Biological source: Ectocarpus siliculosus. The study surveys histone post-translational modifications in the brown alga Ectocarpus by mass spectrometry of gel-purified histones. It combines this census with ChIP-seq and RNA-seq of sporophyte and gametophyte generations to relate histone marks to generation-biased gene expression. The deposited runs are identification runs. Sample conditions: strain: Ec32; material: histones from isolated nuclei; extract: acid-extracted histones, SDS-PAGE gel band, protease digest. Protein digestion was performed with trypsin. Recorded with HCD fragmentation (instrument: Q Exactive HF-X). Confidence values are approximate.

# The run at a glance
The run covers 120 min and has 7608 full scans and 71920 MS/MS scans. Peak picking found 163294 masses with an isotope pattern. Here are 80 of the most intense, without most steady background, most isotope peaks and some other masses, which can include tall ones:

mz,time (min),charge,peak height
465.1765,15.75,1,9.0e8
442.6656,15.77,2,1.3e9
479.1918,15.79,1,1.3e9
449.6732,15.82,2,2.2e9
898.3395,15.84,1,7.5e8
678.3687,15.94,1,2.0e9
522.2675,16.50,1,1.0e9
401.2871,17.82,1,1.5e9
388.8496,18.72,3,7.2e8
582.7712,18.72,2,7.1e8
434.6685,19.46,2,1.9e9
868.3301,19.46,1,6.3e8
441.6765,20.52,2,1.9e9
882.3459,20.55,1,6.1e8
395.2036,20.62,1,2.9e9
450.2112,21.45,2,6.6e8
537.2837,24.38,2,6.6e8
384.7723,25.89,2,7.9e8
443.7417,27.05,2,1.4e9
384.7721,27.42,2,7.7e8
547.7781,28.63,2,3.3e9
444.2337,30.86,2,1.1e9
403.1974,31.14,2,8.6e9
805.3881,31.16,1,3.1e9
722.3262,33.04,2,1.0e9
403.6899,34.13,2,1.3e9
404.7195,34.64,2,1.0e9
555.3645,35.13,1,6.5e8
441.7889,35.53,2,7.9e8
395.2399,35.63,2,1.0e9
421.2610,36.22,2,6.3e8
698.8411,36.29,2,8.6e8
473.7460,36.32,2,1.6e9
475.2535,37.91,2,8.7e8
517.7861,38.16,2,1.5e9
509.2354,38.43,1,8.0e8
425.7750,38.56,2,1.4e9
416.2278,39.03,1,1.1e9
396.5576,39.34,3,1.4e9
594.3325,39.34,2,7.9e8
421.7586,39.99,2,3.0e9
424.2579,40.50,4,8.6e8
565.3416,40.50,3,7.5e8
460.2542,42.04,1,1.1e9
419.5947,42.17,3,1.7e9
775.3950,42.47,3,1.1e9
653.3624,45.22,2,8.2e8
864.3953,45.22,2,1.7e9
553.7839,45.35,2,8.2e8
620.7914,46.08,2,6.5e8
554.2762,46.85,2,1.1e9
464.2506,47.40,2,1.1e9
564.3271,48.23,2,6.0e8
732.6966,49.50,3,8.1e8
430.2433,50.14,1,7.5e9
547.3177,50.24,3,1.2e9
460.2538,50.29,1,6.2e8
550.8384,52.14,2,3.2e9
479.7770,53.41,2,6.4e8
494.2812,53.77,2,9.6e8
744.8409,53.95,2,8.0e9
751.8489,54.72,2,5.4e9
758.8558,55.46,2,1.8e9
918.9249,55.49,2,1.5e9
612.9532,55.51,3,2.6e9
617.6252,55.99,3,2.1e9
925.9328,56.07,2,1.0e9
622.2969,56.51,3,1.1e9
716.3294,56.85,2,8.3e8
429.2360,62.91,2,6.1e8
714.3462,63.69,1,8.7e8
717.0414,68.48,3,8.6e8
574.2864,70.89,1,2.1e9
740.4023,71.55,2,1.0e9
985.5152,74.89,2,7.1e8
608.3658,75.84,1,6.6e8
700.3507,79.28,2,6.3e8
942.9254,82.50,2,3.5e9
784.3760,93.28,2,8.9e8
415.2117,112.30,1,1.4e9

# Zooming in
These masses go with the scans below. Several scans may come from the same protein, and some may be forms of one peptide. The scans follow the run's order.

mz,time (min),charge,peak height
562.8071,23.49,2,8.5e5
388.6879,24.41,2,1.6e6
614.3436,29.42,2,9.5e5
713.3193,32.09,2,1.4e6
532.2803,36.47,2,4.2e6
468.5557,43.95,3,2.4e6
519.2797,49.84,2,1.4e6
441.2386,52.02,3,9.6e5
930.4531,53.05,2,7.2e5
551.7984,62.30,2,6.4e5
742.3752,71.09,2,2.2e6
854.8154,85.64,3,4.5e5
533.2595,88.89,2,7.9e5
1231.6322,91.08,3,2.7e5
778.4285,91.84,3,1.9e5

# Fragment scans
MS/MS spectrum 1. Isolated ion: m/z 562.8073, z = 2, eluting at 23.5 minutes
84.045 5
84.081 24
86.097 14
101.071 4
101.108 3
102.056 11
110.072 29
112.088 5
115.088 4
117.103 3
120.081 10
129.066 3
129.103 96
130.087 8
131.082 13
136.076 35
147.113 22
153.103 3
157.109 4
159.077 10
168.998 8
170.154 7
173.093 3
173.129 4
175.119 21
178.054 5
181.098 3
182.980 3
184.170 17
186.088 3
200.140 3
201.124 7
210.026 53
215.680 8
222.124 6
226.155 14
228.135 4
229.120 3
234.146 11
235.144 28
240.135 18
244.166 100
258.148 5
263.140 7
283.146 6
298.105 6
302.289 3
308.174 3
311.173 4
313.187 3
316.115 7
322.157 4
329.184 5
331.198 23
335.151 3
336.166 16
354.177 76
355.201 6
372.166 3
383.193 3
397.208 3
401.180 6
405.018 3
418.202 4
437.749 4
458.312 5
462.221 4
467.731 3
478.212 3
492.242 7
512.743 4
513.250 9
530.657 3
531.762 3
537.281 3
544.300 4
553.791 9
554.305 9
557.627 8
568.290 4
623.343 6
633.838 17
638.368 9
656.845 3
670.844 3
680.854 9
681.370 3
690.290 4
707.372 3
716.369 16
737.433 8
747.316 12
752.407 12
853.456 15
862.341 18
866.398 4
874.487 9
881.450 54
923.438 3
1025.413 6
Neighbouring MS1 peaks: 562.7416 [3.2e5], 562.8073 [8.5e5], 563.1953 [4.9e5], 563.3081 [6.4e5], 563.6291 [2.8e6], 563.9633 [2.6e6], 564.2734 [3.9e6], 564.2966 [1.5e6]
Call: RPNAELAEPK
Probability correct: 80%
Source protein: Uncharacterized protein (Esi_0013_0035, D8LE64), if the peptide is right
Ions assigned: y2 (244.166), y1-H2O (129.103), b8 (881.450), K-NH3 immonium (84.081), y1 (147.113), a8 (853.456), L/I immonium (86.097), y2-H2O (226.155), b7 (752.407), E immonium (102.056), y1-NH3 (130.087), y3-H2O (355.201), E-H2O immonium (84.045), R-NH3 immonium (112.088), b5 (568.290), b6 (681.370), K immonium (101.108)

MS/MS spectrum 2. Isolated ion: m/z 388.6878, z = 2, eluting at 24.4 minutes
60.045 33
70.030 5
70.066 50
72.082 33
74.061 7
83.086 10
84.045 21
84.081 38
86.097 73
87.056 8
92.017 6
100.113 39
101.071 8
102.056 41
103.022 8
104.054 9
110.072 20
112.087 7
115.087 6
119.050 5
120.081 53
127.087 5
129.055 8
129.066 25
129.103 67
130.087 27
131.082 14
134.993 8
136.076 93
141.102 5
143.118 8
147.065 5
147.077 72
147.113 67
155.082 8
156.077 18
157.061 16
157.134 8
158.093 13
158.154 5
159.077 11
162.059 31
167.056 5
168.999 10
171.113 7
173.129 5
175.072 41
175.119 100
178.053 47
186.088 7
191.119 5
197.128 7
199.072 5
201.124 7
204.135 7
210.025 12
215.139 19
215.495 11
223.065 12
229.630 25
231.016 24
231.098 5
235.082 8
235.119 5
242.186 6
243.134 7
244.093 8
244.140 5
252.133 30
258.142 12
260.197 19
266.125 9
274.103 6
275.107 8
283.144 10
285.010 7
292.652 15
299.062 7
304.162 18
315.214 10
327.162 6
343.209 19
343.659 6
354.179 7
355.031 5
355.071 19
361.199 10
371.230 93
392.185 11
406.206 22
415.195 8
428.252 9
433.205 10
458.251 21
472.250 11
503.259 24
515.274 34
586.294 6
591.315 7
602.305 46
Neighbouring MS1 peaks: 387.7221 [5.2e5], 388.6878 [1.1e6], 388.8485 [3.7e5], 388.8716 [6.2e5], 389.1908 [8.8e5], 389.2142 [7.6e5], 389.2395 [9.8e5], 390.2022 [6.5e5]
Call: SSSGPWR
Probability correct: 99%
Source protein: Uncharacterized protein (Esi_0045_0043, D7G1G9)
Ions assigned: y1 (175.119), a2 (147.077), P immonium (70.066), y5 (602.305), b2 (175.072), y4 (515.274), a1 (60.045), y3 (458.251), b2-H2O (157.061), y5-H2O^2+ (292.652), y1-NH3 (158.093), y4^2+ (258.142), y2 (361.199), b3-H2O (244.093), R-NH3 immonium (112.087)
Probable second peptide in the scan: KGELYAPGSSR (3+, m/z 388.87): y4 (406.206), b4 (428.252), y5 (503.259), b5 (591.315)

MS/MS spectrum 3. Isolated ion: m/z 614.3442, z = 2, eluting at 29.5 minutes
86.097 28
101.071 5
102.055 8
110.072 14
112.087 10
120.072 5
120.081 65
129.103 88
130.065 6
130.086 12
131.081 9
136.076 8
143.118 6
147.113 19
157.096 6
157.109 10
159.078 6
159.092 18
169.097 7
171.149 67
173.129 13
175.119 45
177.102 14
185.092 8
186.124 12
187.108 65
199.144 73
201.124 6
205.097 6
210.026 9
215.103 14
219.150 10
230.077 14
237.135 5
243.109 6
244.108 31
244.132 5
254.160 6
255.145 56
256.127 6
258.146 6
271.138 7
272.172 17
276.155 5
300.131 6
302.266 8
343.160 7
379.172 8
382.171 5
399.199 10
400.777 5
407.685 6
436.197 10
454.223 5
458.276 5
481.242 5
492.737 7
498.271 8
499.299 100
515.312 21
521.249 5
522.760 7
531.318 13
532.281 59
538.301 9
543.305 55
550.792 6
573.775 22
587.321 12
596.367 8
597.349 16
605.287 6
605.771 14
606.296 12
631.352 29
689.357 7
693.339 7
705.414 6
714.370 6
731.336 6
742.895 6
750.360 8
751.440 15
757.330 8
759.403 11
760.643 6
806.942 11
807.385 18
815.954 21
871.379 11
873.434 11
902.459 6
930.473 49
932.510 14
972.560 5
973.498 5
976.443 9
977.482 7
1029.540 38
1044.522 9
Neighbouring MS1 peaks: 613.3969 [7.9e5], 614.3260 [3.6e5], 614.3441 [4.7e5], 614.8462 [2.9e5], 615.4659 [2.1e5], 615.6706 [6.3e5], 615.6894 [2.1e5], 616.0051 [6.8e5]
Call: VVVGNQVGTAQR
Probability correct: 99%
Source protein: Uncharacterized protein (Esi_0025_0082, D7FTF9)
Ions assigned: b2 (199.144), a2 (171.149), y5 (532.281), y9 (930.473), y1 (175.119), y10 (1029.540), y6 (631.352), y7 (759.403), int(VGNQ) (399.199), y1-H2O (157.109), R-NH3 immonium (112.087), int(VGN) (271.138), int(GNQ) (300.131), int(VGT) (258.146), Q immonium (101.071)

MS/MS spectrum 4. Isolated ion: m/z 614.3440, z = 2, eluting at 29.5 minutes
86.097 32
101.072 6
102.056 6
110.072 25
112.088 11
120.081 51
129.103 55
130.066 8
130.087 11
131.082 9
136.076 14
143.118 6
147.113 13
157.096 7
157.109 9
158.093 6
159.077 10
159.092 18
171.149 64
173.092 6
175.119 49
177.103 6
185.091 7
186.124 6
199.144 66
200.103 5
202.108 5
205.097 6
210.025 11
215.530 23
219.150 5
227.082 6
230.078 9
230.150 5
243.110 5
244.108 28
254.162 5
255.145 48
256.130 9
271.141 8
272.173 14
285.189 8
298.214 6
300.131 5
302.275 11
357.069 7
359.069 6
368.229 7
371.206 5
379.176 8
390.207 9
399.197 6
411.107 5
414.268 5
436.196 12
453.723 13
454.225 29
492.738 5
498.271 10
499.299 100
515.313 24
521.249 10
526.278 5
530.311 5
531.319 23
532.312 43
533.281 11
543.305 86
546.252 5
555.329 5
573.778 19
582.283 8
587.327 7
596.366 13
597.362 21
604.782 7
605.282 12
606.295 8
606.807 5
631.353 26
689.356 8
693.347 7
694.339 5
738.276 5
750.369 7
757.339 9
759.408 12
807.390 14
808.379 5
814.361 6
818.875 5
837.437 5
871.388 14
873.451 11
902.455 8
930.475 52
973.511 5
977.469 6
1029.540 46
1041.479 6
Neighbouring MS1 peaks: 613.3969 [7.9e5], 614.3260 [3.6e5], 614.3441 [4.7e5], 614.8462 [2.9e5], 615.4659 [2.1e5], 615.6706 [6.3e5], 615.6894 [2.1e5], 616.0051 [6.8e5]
The same precursor as scan 3 and at about the same time. Recurring here: that scan's b2, y1, y6, y7, y9 and y10.
Call: VVVGNQVGTAQR
Probability correct: 99%
Source protein: Uncharacterized protein (Esi_0025_0082, D7FTF9)
Ions assigned: b2 (199.144), a2 (171.149), y9 (930.475), y1 (175.119), y10 (1029.540), y6 (631.353), y7 (759.408), y8 (873.451), R-NH3 immonium (112.088), y1-H2O (157.109), int(VGN) (271.141), int(VGNQ) (399.197), y1-NH3 (158.093), Q immonium (101.072), b3 (298.214), int(GNQ) (300.131), y7-H2O^2+ (371.206), b9-NH3 (837.437)

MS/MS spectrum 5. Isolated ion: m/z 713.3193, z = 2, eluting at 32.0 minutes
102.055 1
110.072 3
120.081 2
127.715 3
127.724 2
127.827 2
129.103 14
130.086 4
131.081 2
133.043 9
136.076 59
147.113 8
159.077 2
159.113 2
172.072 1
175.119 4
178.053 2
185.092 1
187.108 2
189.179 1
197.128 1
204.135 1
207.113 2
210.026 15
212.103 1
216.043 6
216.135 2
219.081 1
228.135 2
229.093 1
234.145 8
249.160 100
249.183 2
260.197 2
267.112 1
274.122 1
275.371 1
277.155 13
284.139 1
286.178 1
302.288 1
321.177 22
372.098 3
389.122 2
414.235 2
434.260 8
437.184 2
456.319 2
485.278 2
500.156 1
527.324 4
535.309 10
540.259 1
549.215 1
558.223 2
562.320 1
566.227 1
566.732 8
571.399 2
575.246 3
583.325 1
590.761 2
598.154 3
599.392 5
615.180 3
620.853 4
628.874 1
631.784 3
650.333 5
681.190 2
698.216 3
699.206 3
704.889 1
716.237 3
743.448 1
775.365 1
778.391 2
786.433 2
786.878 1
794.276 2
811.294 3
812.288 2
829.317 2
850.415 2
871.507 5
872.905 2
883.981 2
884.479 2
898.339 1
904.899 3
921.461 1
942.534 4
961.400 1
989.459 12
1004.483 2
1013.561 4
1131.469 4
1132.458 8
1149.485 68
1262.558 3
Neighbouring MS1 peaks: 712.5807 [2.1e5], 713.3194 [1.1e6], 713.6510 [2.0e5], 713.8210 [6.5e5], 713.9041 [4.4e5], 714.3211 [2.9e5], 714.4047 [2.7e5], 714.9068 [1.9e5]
Call: unassigned

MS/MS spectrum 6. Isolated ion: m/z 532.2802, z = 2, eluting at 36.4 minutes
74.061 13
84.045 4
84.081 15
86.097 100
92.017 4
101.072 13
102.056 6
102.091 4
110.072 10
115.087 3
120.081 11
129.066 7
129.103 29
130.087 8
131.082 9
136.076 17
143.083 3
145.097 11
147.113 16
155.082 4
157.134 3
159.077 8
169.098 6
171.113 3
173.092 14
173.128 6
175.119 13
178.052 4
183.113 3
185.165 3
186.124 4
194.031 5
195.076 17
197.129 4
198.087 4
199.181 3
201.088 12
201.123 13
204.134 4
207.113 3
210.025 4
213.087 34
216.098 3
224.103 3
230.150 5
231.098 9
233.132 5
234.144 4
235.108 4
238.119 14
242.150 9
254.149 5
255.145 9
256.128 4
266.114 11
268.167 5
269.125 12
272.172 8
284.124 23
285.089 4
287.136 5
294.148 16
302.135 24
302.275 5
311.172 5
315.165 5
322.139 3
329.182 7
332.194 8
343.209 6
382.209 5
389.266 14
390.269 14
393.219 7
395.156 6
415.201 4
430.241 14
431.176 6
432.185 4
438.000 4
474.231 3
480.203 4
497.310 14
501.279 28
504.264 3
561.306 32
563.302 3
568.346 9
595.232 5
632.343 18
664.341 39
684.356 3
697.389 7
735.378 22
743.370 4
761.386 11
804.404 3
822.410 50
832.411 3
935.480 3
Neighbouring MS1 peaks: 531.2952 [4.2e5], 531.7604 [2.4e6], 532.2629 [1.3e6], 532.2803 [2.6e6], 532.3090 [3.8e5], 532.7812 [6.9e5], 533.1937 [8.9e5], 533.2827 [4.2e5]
Call: GAISAYASAPR
Probability correct: 99%
Source protein: Uncharacterized protein (Esi_0045_0043, D7G1G9)
Ions assigned: L/I immonium (86.097), y8 (822.410), y6 (664.341), y5 (501.279), y7 (735.378), Y immonium (136.076), y4 (430.241), int(SAP-H2O) (238.119), y1 (175.119), a2 (101.072), y2-NH3 (255.145), b3 (242.150), y2 (272.172), b2 (129.066), b4 (329.182), y3 (343.209), b4-H2O (311.172), b5-H2O (382.209), int(SAP) (256.128), y8-H2O (804.404), int(SAY) (322.139)

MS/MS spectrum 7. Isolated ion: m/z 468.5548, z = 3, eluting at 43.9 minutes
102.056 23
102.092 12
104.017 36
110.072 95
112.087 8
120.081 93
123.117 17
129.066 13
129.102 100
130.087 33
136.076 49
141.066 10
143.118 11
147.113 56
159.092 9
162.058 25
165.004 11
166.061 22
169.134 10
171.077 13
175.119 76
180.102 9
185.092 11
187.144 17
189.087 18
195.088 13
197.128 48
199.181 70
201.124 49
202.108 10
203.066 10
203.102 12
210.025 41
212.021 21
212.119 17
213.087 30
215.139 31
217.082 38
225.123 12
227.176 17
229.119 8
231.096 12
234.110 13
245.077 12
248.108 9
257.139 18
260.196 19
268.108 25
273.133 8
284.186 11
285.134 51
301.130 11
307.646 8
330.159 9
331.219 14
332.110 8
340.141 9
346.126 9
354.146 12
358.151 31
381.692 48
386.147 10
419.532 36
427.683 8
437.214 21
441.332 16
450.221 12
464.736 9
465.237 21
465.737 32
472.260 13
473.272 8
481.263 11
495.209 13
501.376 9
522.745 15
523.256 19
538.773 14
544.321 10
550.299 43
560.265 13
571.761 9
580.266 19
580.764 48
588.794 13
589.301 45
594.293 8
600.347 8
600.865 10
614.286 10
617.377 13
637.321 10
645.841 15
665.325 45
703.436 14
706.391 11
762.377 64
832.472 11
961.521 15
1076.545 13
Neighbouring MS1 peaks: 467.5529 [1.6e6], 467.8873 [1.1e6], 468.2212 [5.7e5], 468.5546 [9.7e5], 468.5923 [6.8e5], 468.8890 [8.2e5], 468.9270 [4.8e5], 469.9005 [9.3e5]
Call: FHYGHPDIFDR
Probability correct: 99%
Source protein: Glycosyl transferase 48 domain-containing protein (Esi_1232_0001, D7FIU6)
Ions assigned: H immonium (110.072), F immonium (120.081), y1 (175.119), y6 (762.377), b2 (285.134), Y immonium (136.076), y6^2+ (381.692), y5 (665.325), y4 (550.299), y10^3+ (419.532), int(HYG) (358.151), y3 (437.214), a2 (257.139), int(HYGH) (495.209), y9^2+ (560.265), y7^2+ (450.221), R-NH3 immonium (112.087), b7^2+ (427.683)
Probable second peptide in the scan: ILTDEESDKILK (3+, m/z 468.59): y1 (147.113), b2 (227.176), y2 (260.196), y4 (501.376), y6 (703.436), y7 (832.472), y8 (961.521), y9 (1076.545)

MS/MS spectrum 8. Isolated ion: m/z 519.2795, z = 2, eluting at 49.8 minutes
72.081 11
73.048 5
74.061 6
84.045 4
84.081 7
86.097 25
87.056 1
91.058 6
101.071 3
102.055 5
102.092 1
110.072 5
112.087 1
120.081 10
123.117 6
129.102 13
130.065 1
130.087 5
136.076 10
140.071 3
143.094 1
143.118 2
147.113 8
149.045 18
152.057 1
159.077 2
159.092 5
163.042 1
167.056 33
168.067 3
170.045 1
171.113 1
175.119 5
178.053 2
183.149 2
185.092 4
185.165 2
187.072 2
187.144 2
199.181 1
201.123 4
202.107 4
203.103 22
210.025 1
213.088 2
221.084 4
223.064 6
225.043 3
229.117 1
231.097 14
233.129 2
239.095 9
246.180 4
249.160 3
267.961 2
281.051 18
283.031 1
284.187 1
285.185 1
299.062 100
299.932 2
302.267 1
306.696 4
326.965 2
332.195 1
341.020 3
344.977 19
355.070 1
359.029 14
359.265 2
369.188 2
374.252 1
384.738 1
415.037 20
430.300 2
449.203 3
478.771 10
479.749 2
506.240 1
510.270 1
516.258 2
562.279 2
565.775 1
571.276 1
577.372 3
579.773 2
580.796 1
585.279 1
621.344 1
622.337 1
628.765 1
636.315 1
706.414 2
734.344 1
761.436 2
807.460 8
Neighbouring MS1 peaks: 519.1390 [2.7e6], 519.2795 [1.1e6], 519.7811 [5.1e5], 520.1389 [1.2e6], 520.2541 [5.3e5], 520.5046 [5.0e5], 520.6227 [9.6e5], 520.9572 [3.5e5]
Call: TETEFALVK
Probability correct: 99%
Source protein: Uncharacterized protein (Esi_0045_0043, D7G1G9)
Ions assigned: L/I immonium (86.097), a2 (203.103), b2 (231.097), y1-H2O (129.102), V immonium (72.081), F immonium (120.081), y1 (147.113), y7 (807.460), K-NH3 immonium (84.081), a1 (74.061), y1-NH3 (130.087), E immonium (102.055), E-H2O immonium (84.045), y2 (246.180), y5 (577.372), int(TEFA) (449.203), y6 (706.414), b2-H2O (213.088), y3 (359.265), y4 (430.300), int(FAL) (332.195), prec-H2O^2+ (510.270)

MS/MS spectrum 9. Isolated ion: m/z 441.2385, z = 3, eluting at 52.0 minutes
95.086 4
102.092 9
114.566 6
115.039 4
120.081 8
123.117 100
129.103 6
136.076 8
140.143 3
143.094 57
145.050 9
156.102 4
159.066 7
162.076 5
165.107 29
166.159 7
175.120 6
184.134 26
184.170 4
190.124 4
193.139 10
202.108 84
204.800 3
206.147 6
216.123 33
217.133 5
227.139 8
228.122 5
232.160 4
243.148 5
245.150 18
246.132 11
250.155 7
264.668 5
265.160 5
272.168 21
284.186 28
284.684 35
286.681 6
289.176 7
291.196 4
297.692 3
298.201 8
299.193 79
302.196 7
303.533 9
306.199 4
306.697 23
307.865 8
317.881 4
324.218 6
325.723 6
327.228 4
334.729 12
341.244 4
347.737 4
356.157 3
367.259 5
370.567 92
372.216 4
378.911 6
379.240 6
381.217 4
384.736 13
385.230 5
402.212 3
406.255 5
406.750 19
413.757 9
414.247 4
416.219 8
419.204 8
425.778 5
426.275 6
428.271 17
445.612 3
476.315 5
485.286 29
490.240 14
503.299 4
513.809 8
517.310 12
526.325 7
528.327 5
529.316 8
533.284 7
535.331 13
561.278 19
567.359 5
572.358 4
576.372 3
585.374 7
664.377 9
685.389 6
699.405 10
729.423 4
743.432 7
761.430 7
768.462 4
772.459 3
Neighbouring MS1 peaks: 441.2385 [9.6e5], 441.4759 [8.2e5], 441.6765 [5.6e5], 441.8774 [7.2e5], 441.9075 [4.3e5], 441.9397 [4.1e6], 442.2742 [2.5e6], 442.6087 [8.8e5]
Call: RFDAAPFTLQR
Probability correct: 90%
Source protein: Uncharacterized protein (Esi_0174_0056, D8LGN8)
Ions assigned: b5 (561.278), b4 (490.240), y4 (517.310), y5 (664.377), F immonium (120.081), b3 (419.204), y4-H2O^2+ (250.155), a5 (533.284), y6 (761.430), y1 (175.120), y6-H2O^2+ (372.216), y6^2+ (381.217)

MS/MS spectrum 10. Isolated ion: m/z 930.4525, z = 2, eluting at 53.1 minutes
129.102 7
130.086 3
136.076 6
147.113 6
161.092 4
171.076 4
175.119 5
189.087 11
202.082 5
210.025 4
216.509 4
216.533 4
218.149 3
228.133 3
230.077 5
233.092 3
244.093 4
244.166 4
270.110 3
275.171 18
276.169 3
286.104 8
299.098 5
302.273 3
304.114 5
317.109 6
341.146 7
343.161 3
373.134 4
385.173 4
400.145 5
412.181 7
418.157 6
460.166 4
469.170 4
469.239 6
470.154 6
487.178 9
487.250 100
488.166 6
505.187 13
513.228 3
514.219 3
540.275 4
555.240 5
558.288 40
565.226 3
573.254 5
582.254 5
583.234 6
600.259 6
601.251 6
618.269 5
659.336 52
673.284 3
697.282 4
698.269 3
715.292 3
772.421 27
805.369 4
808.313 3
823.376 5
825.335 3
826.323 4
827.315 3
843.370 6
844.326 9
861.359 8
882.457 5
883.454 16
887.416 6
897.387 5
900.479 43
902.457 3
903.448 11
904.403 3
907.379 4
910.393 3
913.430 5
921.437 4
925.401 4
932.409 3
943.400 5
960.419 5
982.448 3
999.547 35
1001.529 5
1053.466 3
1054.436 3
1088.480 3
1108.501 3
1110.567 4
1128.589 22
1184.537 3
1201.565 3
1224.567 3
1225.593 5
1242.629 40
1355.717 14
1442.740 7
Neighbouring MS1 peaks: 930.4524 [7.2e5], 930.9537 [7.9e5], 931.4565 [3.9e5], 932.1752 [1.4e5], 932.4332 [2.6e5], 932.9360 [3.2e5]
Call: STDNSLNEVQITAPDGAK
Probability correct: 99%
Source protein: VPS37 C-terminal domain-containing protein (Esi_0125_0048, D7FJ10)
Ions assigned: y5 (487.250), y7 (659.336), y9 (900.479), y12 (1242.629), y6 (558.288), y10 (999.547), y8 (772.421), y11 (1128.589), y3 (275.171), y9-NH3 (883.454), y13 (1355.717), b5 (505.187), b2 (189.087), b8-NH3 (844.326), b5-H2O (487.178), b8 (861.359), b3-H2O (286.104), y14 (1442.740), int(APDG) (341.146), y1-H2O (129.102), int(DNS) (317.109), b6-H2O (600.259), y5-H2O (469.239), b6-NH3 (601.251), b4 (418.157), b5-NH3 (488.166), y1 (147.113), b9-NH3 (943.400), int(DNS-H2O) (299.098), y12-NH3 (1225.593), b3 (304.114), int(NS) (202.082), b4-H2O (400.145), int(DN) (230.077), b6 (618.269), b9 (960.419), b2-H2O (171.076), int(NE) (244.093), int(TAPD) (385.173), a2 (161.092), y6-H2O (540.275), b11-NH3 (1184.537), int(NEV) (343.161), int(LN) (228.133), y1-NH3 (130.086), int(PDG) (270.110), b10 (1088.480), b7-NH3 (715.292), y2 (218.149), b11 (1201.565)

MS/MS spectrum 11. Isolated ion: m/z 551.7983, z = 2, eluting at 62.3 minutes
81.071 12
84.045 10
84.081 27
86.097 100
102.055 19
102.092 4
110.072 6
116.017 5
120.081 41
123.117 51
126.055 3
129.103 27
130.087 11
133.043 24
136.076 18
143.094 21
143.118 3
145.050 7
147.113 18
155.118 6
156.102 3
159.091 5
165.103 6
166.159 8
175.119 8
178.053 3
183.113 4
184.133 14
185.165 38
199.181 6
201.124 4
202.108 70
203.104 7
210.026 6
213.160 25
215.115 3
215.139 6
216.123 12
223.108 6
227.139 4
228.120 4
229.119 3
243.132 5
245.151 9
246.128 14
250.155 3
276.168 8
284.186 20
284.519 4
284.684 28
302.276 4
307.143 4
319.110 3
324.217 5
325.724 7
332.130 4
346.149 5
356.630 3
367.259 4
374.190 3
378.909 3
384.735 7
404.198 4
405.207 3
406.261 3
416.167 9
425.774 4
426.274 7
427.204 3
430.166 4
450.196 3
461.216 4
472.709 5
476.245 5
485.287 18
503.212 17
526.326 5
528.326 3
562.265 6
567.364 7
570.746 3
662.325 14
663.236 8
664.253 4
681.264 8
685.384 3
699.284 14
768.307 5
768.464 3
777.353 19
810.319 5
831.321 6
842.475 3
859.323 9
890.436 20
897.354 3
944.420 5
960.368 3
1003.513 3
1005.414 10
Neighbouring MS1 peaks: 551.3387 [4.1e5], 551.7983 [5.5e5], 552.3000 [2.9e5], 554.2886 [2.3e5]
Call: VLIDWAETR
Probability correct: 99%
Source protein: Uncharacterized protein (Esi_0025_0082, D7FTF9)
Ions assigned: L/I immonium (86.097), a2 (185.165), b2 (213.160), y7 (890.436), E immonium (102.055), y6 (777.353), y5 (662.325), E-H2O immonium (84.045), y1 (175.119), y2 (276.168), y4 (476.245), W immonium (159.091), y3 (405.207), y8 (1003.513)

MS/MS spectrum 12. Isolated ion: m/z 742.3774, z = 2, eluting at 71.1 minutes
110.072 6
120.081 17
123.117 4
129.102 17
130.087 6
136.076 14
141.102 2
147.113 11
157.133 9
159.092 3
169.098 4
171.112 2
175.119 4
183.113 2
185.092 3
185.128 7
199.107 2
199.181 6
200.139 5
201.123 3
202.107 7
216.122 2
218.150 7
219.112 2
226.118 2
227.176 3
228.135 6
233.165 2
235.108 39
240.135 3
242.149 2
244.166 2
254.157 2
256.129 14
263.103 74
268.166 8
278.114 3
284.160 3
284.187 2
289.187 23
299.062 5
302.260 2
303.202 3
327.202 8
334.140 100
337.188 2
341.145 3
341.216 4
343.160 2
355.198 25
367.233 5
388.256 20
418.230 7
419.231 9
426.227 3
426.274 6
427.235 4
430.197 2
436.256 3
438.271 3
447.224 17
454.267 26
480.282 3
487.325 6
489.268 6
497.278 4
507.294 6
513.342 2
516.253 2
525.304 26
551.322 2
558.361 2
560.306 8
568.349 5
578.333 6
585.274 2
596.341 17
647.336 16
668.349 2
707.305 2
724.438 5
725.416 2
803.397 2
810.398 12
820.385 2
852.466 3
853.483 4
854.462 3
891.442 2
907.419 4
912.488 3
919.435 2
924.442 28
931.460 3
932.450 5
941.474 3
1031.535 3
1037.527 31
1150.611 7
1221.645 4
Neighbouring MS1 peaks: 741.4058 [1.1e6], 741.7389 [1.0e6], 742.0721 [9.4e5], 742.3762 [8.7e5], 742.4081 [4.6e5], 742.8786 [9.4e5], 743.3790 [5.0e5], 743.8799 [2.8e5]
Call: DFAIINYSAAEAAK
Probability correct: 99%
Source protein: Uncharacterized protein (Esi_0025_0082, D7FTF9)
Ions assigned: b3 (334.140), b2 (263.103), a2 (235.108), y10 (1037.527), b8 (924.442), y3 (289.187), F immonium (120.081), b4 (447.224), y1-H2O (129.102), y7 (647.336), Y immonium (136.076), y8 (810.398), y1 (147.113), a4 (419.231), int(AI-CO) (157.133), b5 (560.306), y11 (1150.611), y2 (218.150), int(AI) (185.128), y4 (418.230), y5 (489.268), int(II-CO) (199.181), y1-NH3 (130.087), int(IN) (228.135), y2-H2O (200.139), y12 (1221.645), int(IIN) (341.216), b8-NH3 (907.419), int(II) (227.176), y2-NH3 (201.123), int(NY) (278.114), b7-NH3 (820.385), int(FA) (219.112), int(AAEA) (343.160)

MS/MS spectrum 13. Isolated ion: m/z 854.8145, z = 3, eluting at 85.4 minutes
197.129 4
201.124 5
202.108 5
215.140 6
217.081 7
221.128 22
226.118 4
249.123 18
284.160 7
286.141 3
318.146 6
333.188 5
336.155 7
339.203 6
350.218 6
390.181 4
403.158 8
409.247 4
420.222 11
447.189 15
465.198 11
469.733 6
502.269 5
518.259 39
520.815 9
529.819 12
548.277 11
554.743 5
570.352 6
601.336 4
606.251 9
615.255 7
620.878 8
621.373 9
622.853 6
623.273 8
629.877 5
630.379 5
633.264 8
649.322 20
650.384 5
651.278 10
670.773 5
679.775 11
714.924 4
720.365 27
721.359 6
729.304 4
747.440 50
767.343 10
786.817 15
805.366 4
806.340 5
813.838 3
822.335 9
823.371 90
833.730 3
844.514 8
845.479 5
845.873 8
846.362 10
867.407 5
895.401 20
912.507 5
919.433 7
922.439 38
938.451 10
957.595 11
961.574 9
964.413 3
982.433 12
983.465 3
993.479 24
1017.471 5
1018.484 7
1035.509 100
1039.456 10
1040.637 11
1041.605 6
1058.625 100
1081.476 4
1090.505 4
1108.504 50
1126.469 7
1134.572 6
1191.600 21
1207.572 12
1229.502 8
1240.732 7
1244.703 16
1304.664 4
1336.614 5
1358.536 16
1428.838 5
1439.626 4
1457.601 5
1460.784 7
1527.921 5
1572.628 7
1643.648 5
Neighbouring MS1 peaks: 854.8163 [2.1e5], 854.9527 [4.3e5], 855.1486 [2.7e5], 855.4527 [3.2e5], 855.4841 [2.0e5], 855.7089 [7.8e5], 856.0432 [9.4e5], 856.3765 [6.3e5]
Call: IVHPVANLLTVTLGVPPSEIYSSR
Probability correct: 90%
Source protein: Uncharacterized protein (Esi_0045_0043, D7G1G9)
Ions assigned: b10 (1058.625), y9 (1035.509), y9^2+ (518.259), y11 (1191.600), b10^2+ (529.819), b10-H2O (1040.637), b9 (957.595), y8 (938.451), b10-H2O^2+ (520.815), b12-NH3^2+ (621.373), b8 (844.514), b12-H2O^2+ (620.878), b12-H2O (1240.732), y9-NH3 (1018.484), y10 (1134.572), b10-NH3 (1041.605), b3 (350.218), y8^2+ (469.733), b11-H2O^2+ (570.352), b14 (1428.838), b12^2+ iso1 (630.379), b15 (1527.921), b12^2+ (629.877), y12 (1304.664), b14^2+ (714.924)
Probable second peptide in the scan: TFSEWPTIPQLYVK (2+, m/z 854.95): b2 (249.123), b3 (336.155), b4 (465.198), y5 (650.384), b5 (651.278), y6 (747.440), y8 (961.574), y10 (1244.703)

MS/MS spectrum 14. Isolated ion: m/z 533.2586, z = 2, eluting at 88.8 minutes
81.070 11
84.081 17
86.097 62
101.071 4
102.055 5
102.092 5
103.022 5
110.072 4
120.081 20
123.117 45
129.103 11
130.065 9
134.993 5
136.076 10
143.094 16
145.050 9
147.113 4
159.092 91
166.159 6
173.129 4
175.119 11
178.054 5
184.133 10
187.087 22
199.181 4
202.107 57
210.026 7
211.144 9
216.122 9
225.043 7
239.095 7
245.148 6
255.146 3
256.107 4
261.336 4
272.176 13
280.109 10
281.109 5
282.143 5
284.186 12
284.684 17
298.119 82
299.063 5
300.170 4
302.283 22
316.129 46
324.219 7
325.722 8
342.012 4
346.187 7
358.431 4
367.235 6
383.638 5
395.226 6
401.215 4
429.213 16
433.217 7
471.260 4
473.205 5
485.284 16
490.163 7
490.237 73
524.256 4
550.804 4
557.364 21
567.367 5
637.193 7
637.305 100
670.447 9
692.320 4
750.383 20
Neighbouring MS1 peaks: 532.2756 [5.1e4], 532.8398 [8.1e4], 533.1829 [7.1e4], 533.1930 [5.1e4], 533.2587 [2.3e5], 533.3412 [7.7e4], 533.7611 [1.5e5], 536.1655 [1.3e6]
Call: (+42.01)-SWLFGSGNR
Probability correct: 99%
Source protein: VPS37 C-terminal domain-containing protein (Esi_0125_0048, D7FJ10)
Ions assigned: y6 (637.305), W immonium (159.092), b2-H2O (298.119), y5 (490.237), L/I immonium (86.097), b2 (316.129), y7 (750.383), F immonium (120.081), b3 (429.213), int(WL-CO) (272.176), y1 (175.119), y4 (433.217), y3 (346.187), a1 (102.055), y5-NH3 (473.205), prec-H2O^2+ (524.256), a3 (401.215), int(WL) (300.170)

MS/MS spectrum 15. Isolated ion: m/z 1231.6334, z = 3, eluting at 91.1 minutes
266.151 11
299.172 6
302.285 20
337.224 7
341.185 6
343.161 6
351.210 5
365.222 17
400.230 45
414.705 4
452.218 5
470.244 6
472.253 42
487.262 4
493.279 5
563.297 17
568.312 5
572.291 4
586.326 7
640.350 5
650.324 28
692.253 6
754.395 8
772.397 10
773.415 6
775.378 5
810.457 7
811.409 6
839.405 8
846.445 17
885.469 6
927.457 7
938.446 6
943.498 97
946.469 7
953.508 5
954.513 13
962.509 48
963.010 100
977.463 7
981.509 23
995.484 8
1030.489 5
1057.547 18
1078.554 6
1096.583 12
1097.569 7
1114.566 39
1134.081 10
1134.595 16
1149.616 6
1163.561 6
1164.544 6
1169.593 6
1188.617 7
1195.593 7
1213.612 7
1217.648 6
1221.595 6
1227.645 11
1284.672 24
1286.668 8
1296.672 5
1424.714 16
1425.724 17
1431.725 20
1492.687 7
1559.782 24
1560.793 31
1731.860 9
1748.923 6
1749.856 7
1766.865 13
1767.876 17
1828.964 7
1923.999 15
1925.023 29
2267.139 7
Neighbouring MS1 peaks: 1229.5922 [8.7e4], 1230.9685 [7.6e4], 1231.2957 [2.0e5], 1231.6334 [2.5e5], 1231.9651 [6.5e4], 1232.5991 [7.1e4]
Call: VQASTVWGGPIAQEPSGTPPAVGAFGLGNPPVSYPAGR at M+3
Probability correct: 90%
Source protein: VPS37 C-terminal domain-containing protein (Esi_0125_0048, D7FJ10)
Ions assigned: y20^2+ iso1 (963.010), y9 (943.498), y20^2+ (962.509), y4 (400.230), y9^2+ (472.253), y11 (1114.566), y16 iso1 (1560.793), y6 (650.324), y13 (1284.672), y16 (1559.782), y14 (1431.725), y10 (1057.547), b14 iso1 (1425.724), b18 iso1 (1767.876), y8 (846.445), y5 (563.297), b14 (1424.714), y20 (1923.999), b18 (1766.865), b11 (1096.583), int(PPA) (266.151), y12 (1227.645), b7 (772.397), y36^2+ (1731.860), b7-H2O (754.395), b18-NH3 (1749.856), b6 (586.326), int(PSGT) (343.161), b3 (299.172), b12-H2O (1149.616), b8-H2O (811.409), b11-H2O (1078.554), b6-H2O (568.312), y20-H2O^2+ (953.508), int(PPAVGA) (493.279)

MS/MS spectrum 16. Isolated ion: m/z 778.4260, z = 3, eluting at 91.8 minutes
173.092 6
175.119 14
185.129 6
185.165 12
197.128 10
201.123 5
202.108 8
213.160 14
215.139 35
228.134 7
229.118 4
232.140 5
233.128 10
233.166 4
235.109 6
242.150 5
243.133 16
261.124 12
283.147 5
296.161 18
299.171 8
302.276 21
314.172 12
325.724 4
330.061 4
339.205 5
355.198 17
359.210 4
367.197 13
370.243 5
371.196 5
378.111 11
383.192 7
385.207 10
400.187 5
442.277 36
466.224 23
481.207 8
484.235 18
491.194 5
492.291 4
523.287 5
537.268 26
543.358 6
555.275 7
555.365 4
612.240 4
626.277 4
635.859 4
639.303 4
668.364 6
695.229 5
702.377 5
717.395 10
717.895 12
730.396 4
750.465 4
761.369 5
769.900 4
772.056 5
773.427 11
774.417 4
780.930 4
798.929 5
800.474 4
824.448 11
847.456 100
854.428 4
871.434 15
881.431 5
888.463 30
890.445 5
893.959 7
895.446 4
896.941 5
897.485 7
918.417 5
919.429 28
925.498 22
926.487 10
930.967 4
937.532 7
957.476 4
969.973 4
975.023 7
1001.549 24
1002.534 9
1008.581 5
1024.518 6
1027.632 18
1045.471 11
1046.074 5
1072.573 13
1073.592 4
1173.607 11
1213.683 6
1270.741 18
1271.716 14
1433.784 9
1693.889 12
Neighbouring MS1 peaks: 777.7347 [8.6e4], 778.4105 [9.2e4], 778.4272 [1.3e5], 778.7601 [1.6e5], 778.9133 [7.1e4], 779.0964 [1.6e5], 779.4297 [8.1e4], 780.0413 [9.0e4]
Call: EIAAVGVPYYGWGGLKELLAAR
Probability correct: 99%
Source protein: Uncharacterized protein (Esi_0174_0056, D8LGN8)
Ions assigned: y15^2+ (847.456), a2 (215.139), y16-NH3^2+ (888.463), y19-H2O^2+ (1001.549), y17^2+ (925.498), b3-H2O (296.161), y12 (1270.741), y10 (1027.632), b2 (243.133), y1 (175.119), b4-H2O (367.197), y13^2+ iso1 (717.895), y15 (1693.889), b3 (314.172), b4 (385.207), y13^2+ (717.395), y13 (1433.784), int(AAVG) (299.171), int(PYYG) (481.207), int(AVG) (228.134), y18^2+ (975.023), y5 (543.358), y11 (1213.683), y14^2+ (798.929), b6-H2O (523.287), y20^2+ (1046.074), int(AAV) (242.150), y12^2+ (635.859)

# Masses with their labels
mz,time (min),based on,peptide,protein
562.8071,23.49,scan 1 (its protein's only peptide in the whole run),RPNAELAEPK (uncertain),"Uncharacterized protein (D8LE64), if the peptide is right (rests on one peptide)"
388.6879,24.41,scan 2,SSSGPWR,Uncharacterized protein (D7G1G9)
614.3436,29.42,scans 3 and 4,VVVGNQVGTAQR,Uncharacterized protein (D7FTF9)
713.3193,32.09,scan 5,unlabelled,-
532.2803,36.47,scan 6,GAISAYASAPR,Uncharacterized protein (D7G1G9)
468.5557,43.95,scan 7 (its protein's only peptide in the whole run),FHYGHPDIFDR,Glycosyl transferase 48 domain-containing protein (D7FIU6) (rests on one peptide)
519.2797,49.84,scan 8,TETEFALVK,Uncharacterized protein (D7G1G9)
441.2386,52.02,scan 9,RFDAAPFTLQR,Uncharacterized protein (D8LGN8)
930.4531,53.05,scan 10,STDNSLNEVQITAPDGAK,VPS37 C-terminal domain-containing protein (D7FJ10)
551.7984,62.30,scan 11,VLIDWAETR,Uncharacterized protein (D7FTF9)
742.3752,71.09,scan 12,DFAIINYSAAEAAK,Uncharacterized protein (D7FTF9)
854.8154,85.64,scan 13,IVHPVANLLTVTLGVPPSEIYSSR,Uncharacterized protein (D7G1G9)
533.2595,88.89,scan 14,(+42.01)-SWLFGSGNR,VPS37 C-terminal domain-containing protein (D7FJ10)
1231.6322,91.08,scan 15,VQASTVWGGPIAQEPSGTPPAVGAFGLGNPPVSYPAGR at M+3,VPS37 C-terminal domain-containing protein (D7FJ10)
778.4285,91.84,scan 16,EIAAVGVPYYGWGGLKELLAAR,Uncharacterized protein (D8LGN8)

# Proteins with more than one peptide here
- Scans 2, 6, 8 and 13: 4 peptides of Uncharacterized protein (Esi_0045_0043, D7G1G9). These scans cover residues 7-15, 29-52, 59-65 and 114-124 of its 309 residues.
- Scans 3, 4, 11 and 12: 3 peptides of Uncharacterized protein (Esi_0025_0082, D7FTF9). These scans cover residues 435-443, 480-491 and 493-506 of its 579 residues.
- Scans 9 and 16: 2 peptides of Uncharacterized protein (Esi_0174_0056, D8LGN8). These scans cover residues 82-103 and 139-149 of its 291 residues.
- Scans 10, 14 and 15: 3 peptides of VPS37 C-terminal domain-containing protein (Esi_0125_0048, D7FJ10). These scans cover residues 2-10, 41-58 and 134-171 of its 375 residues.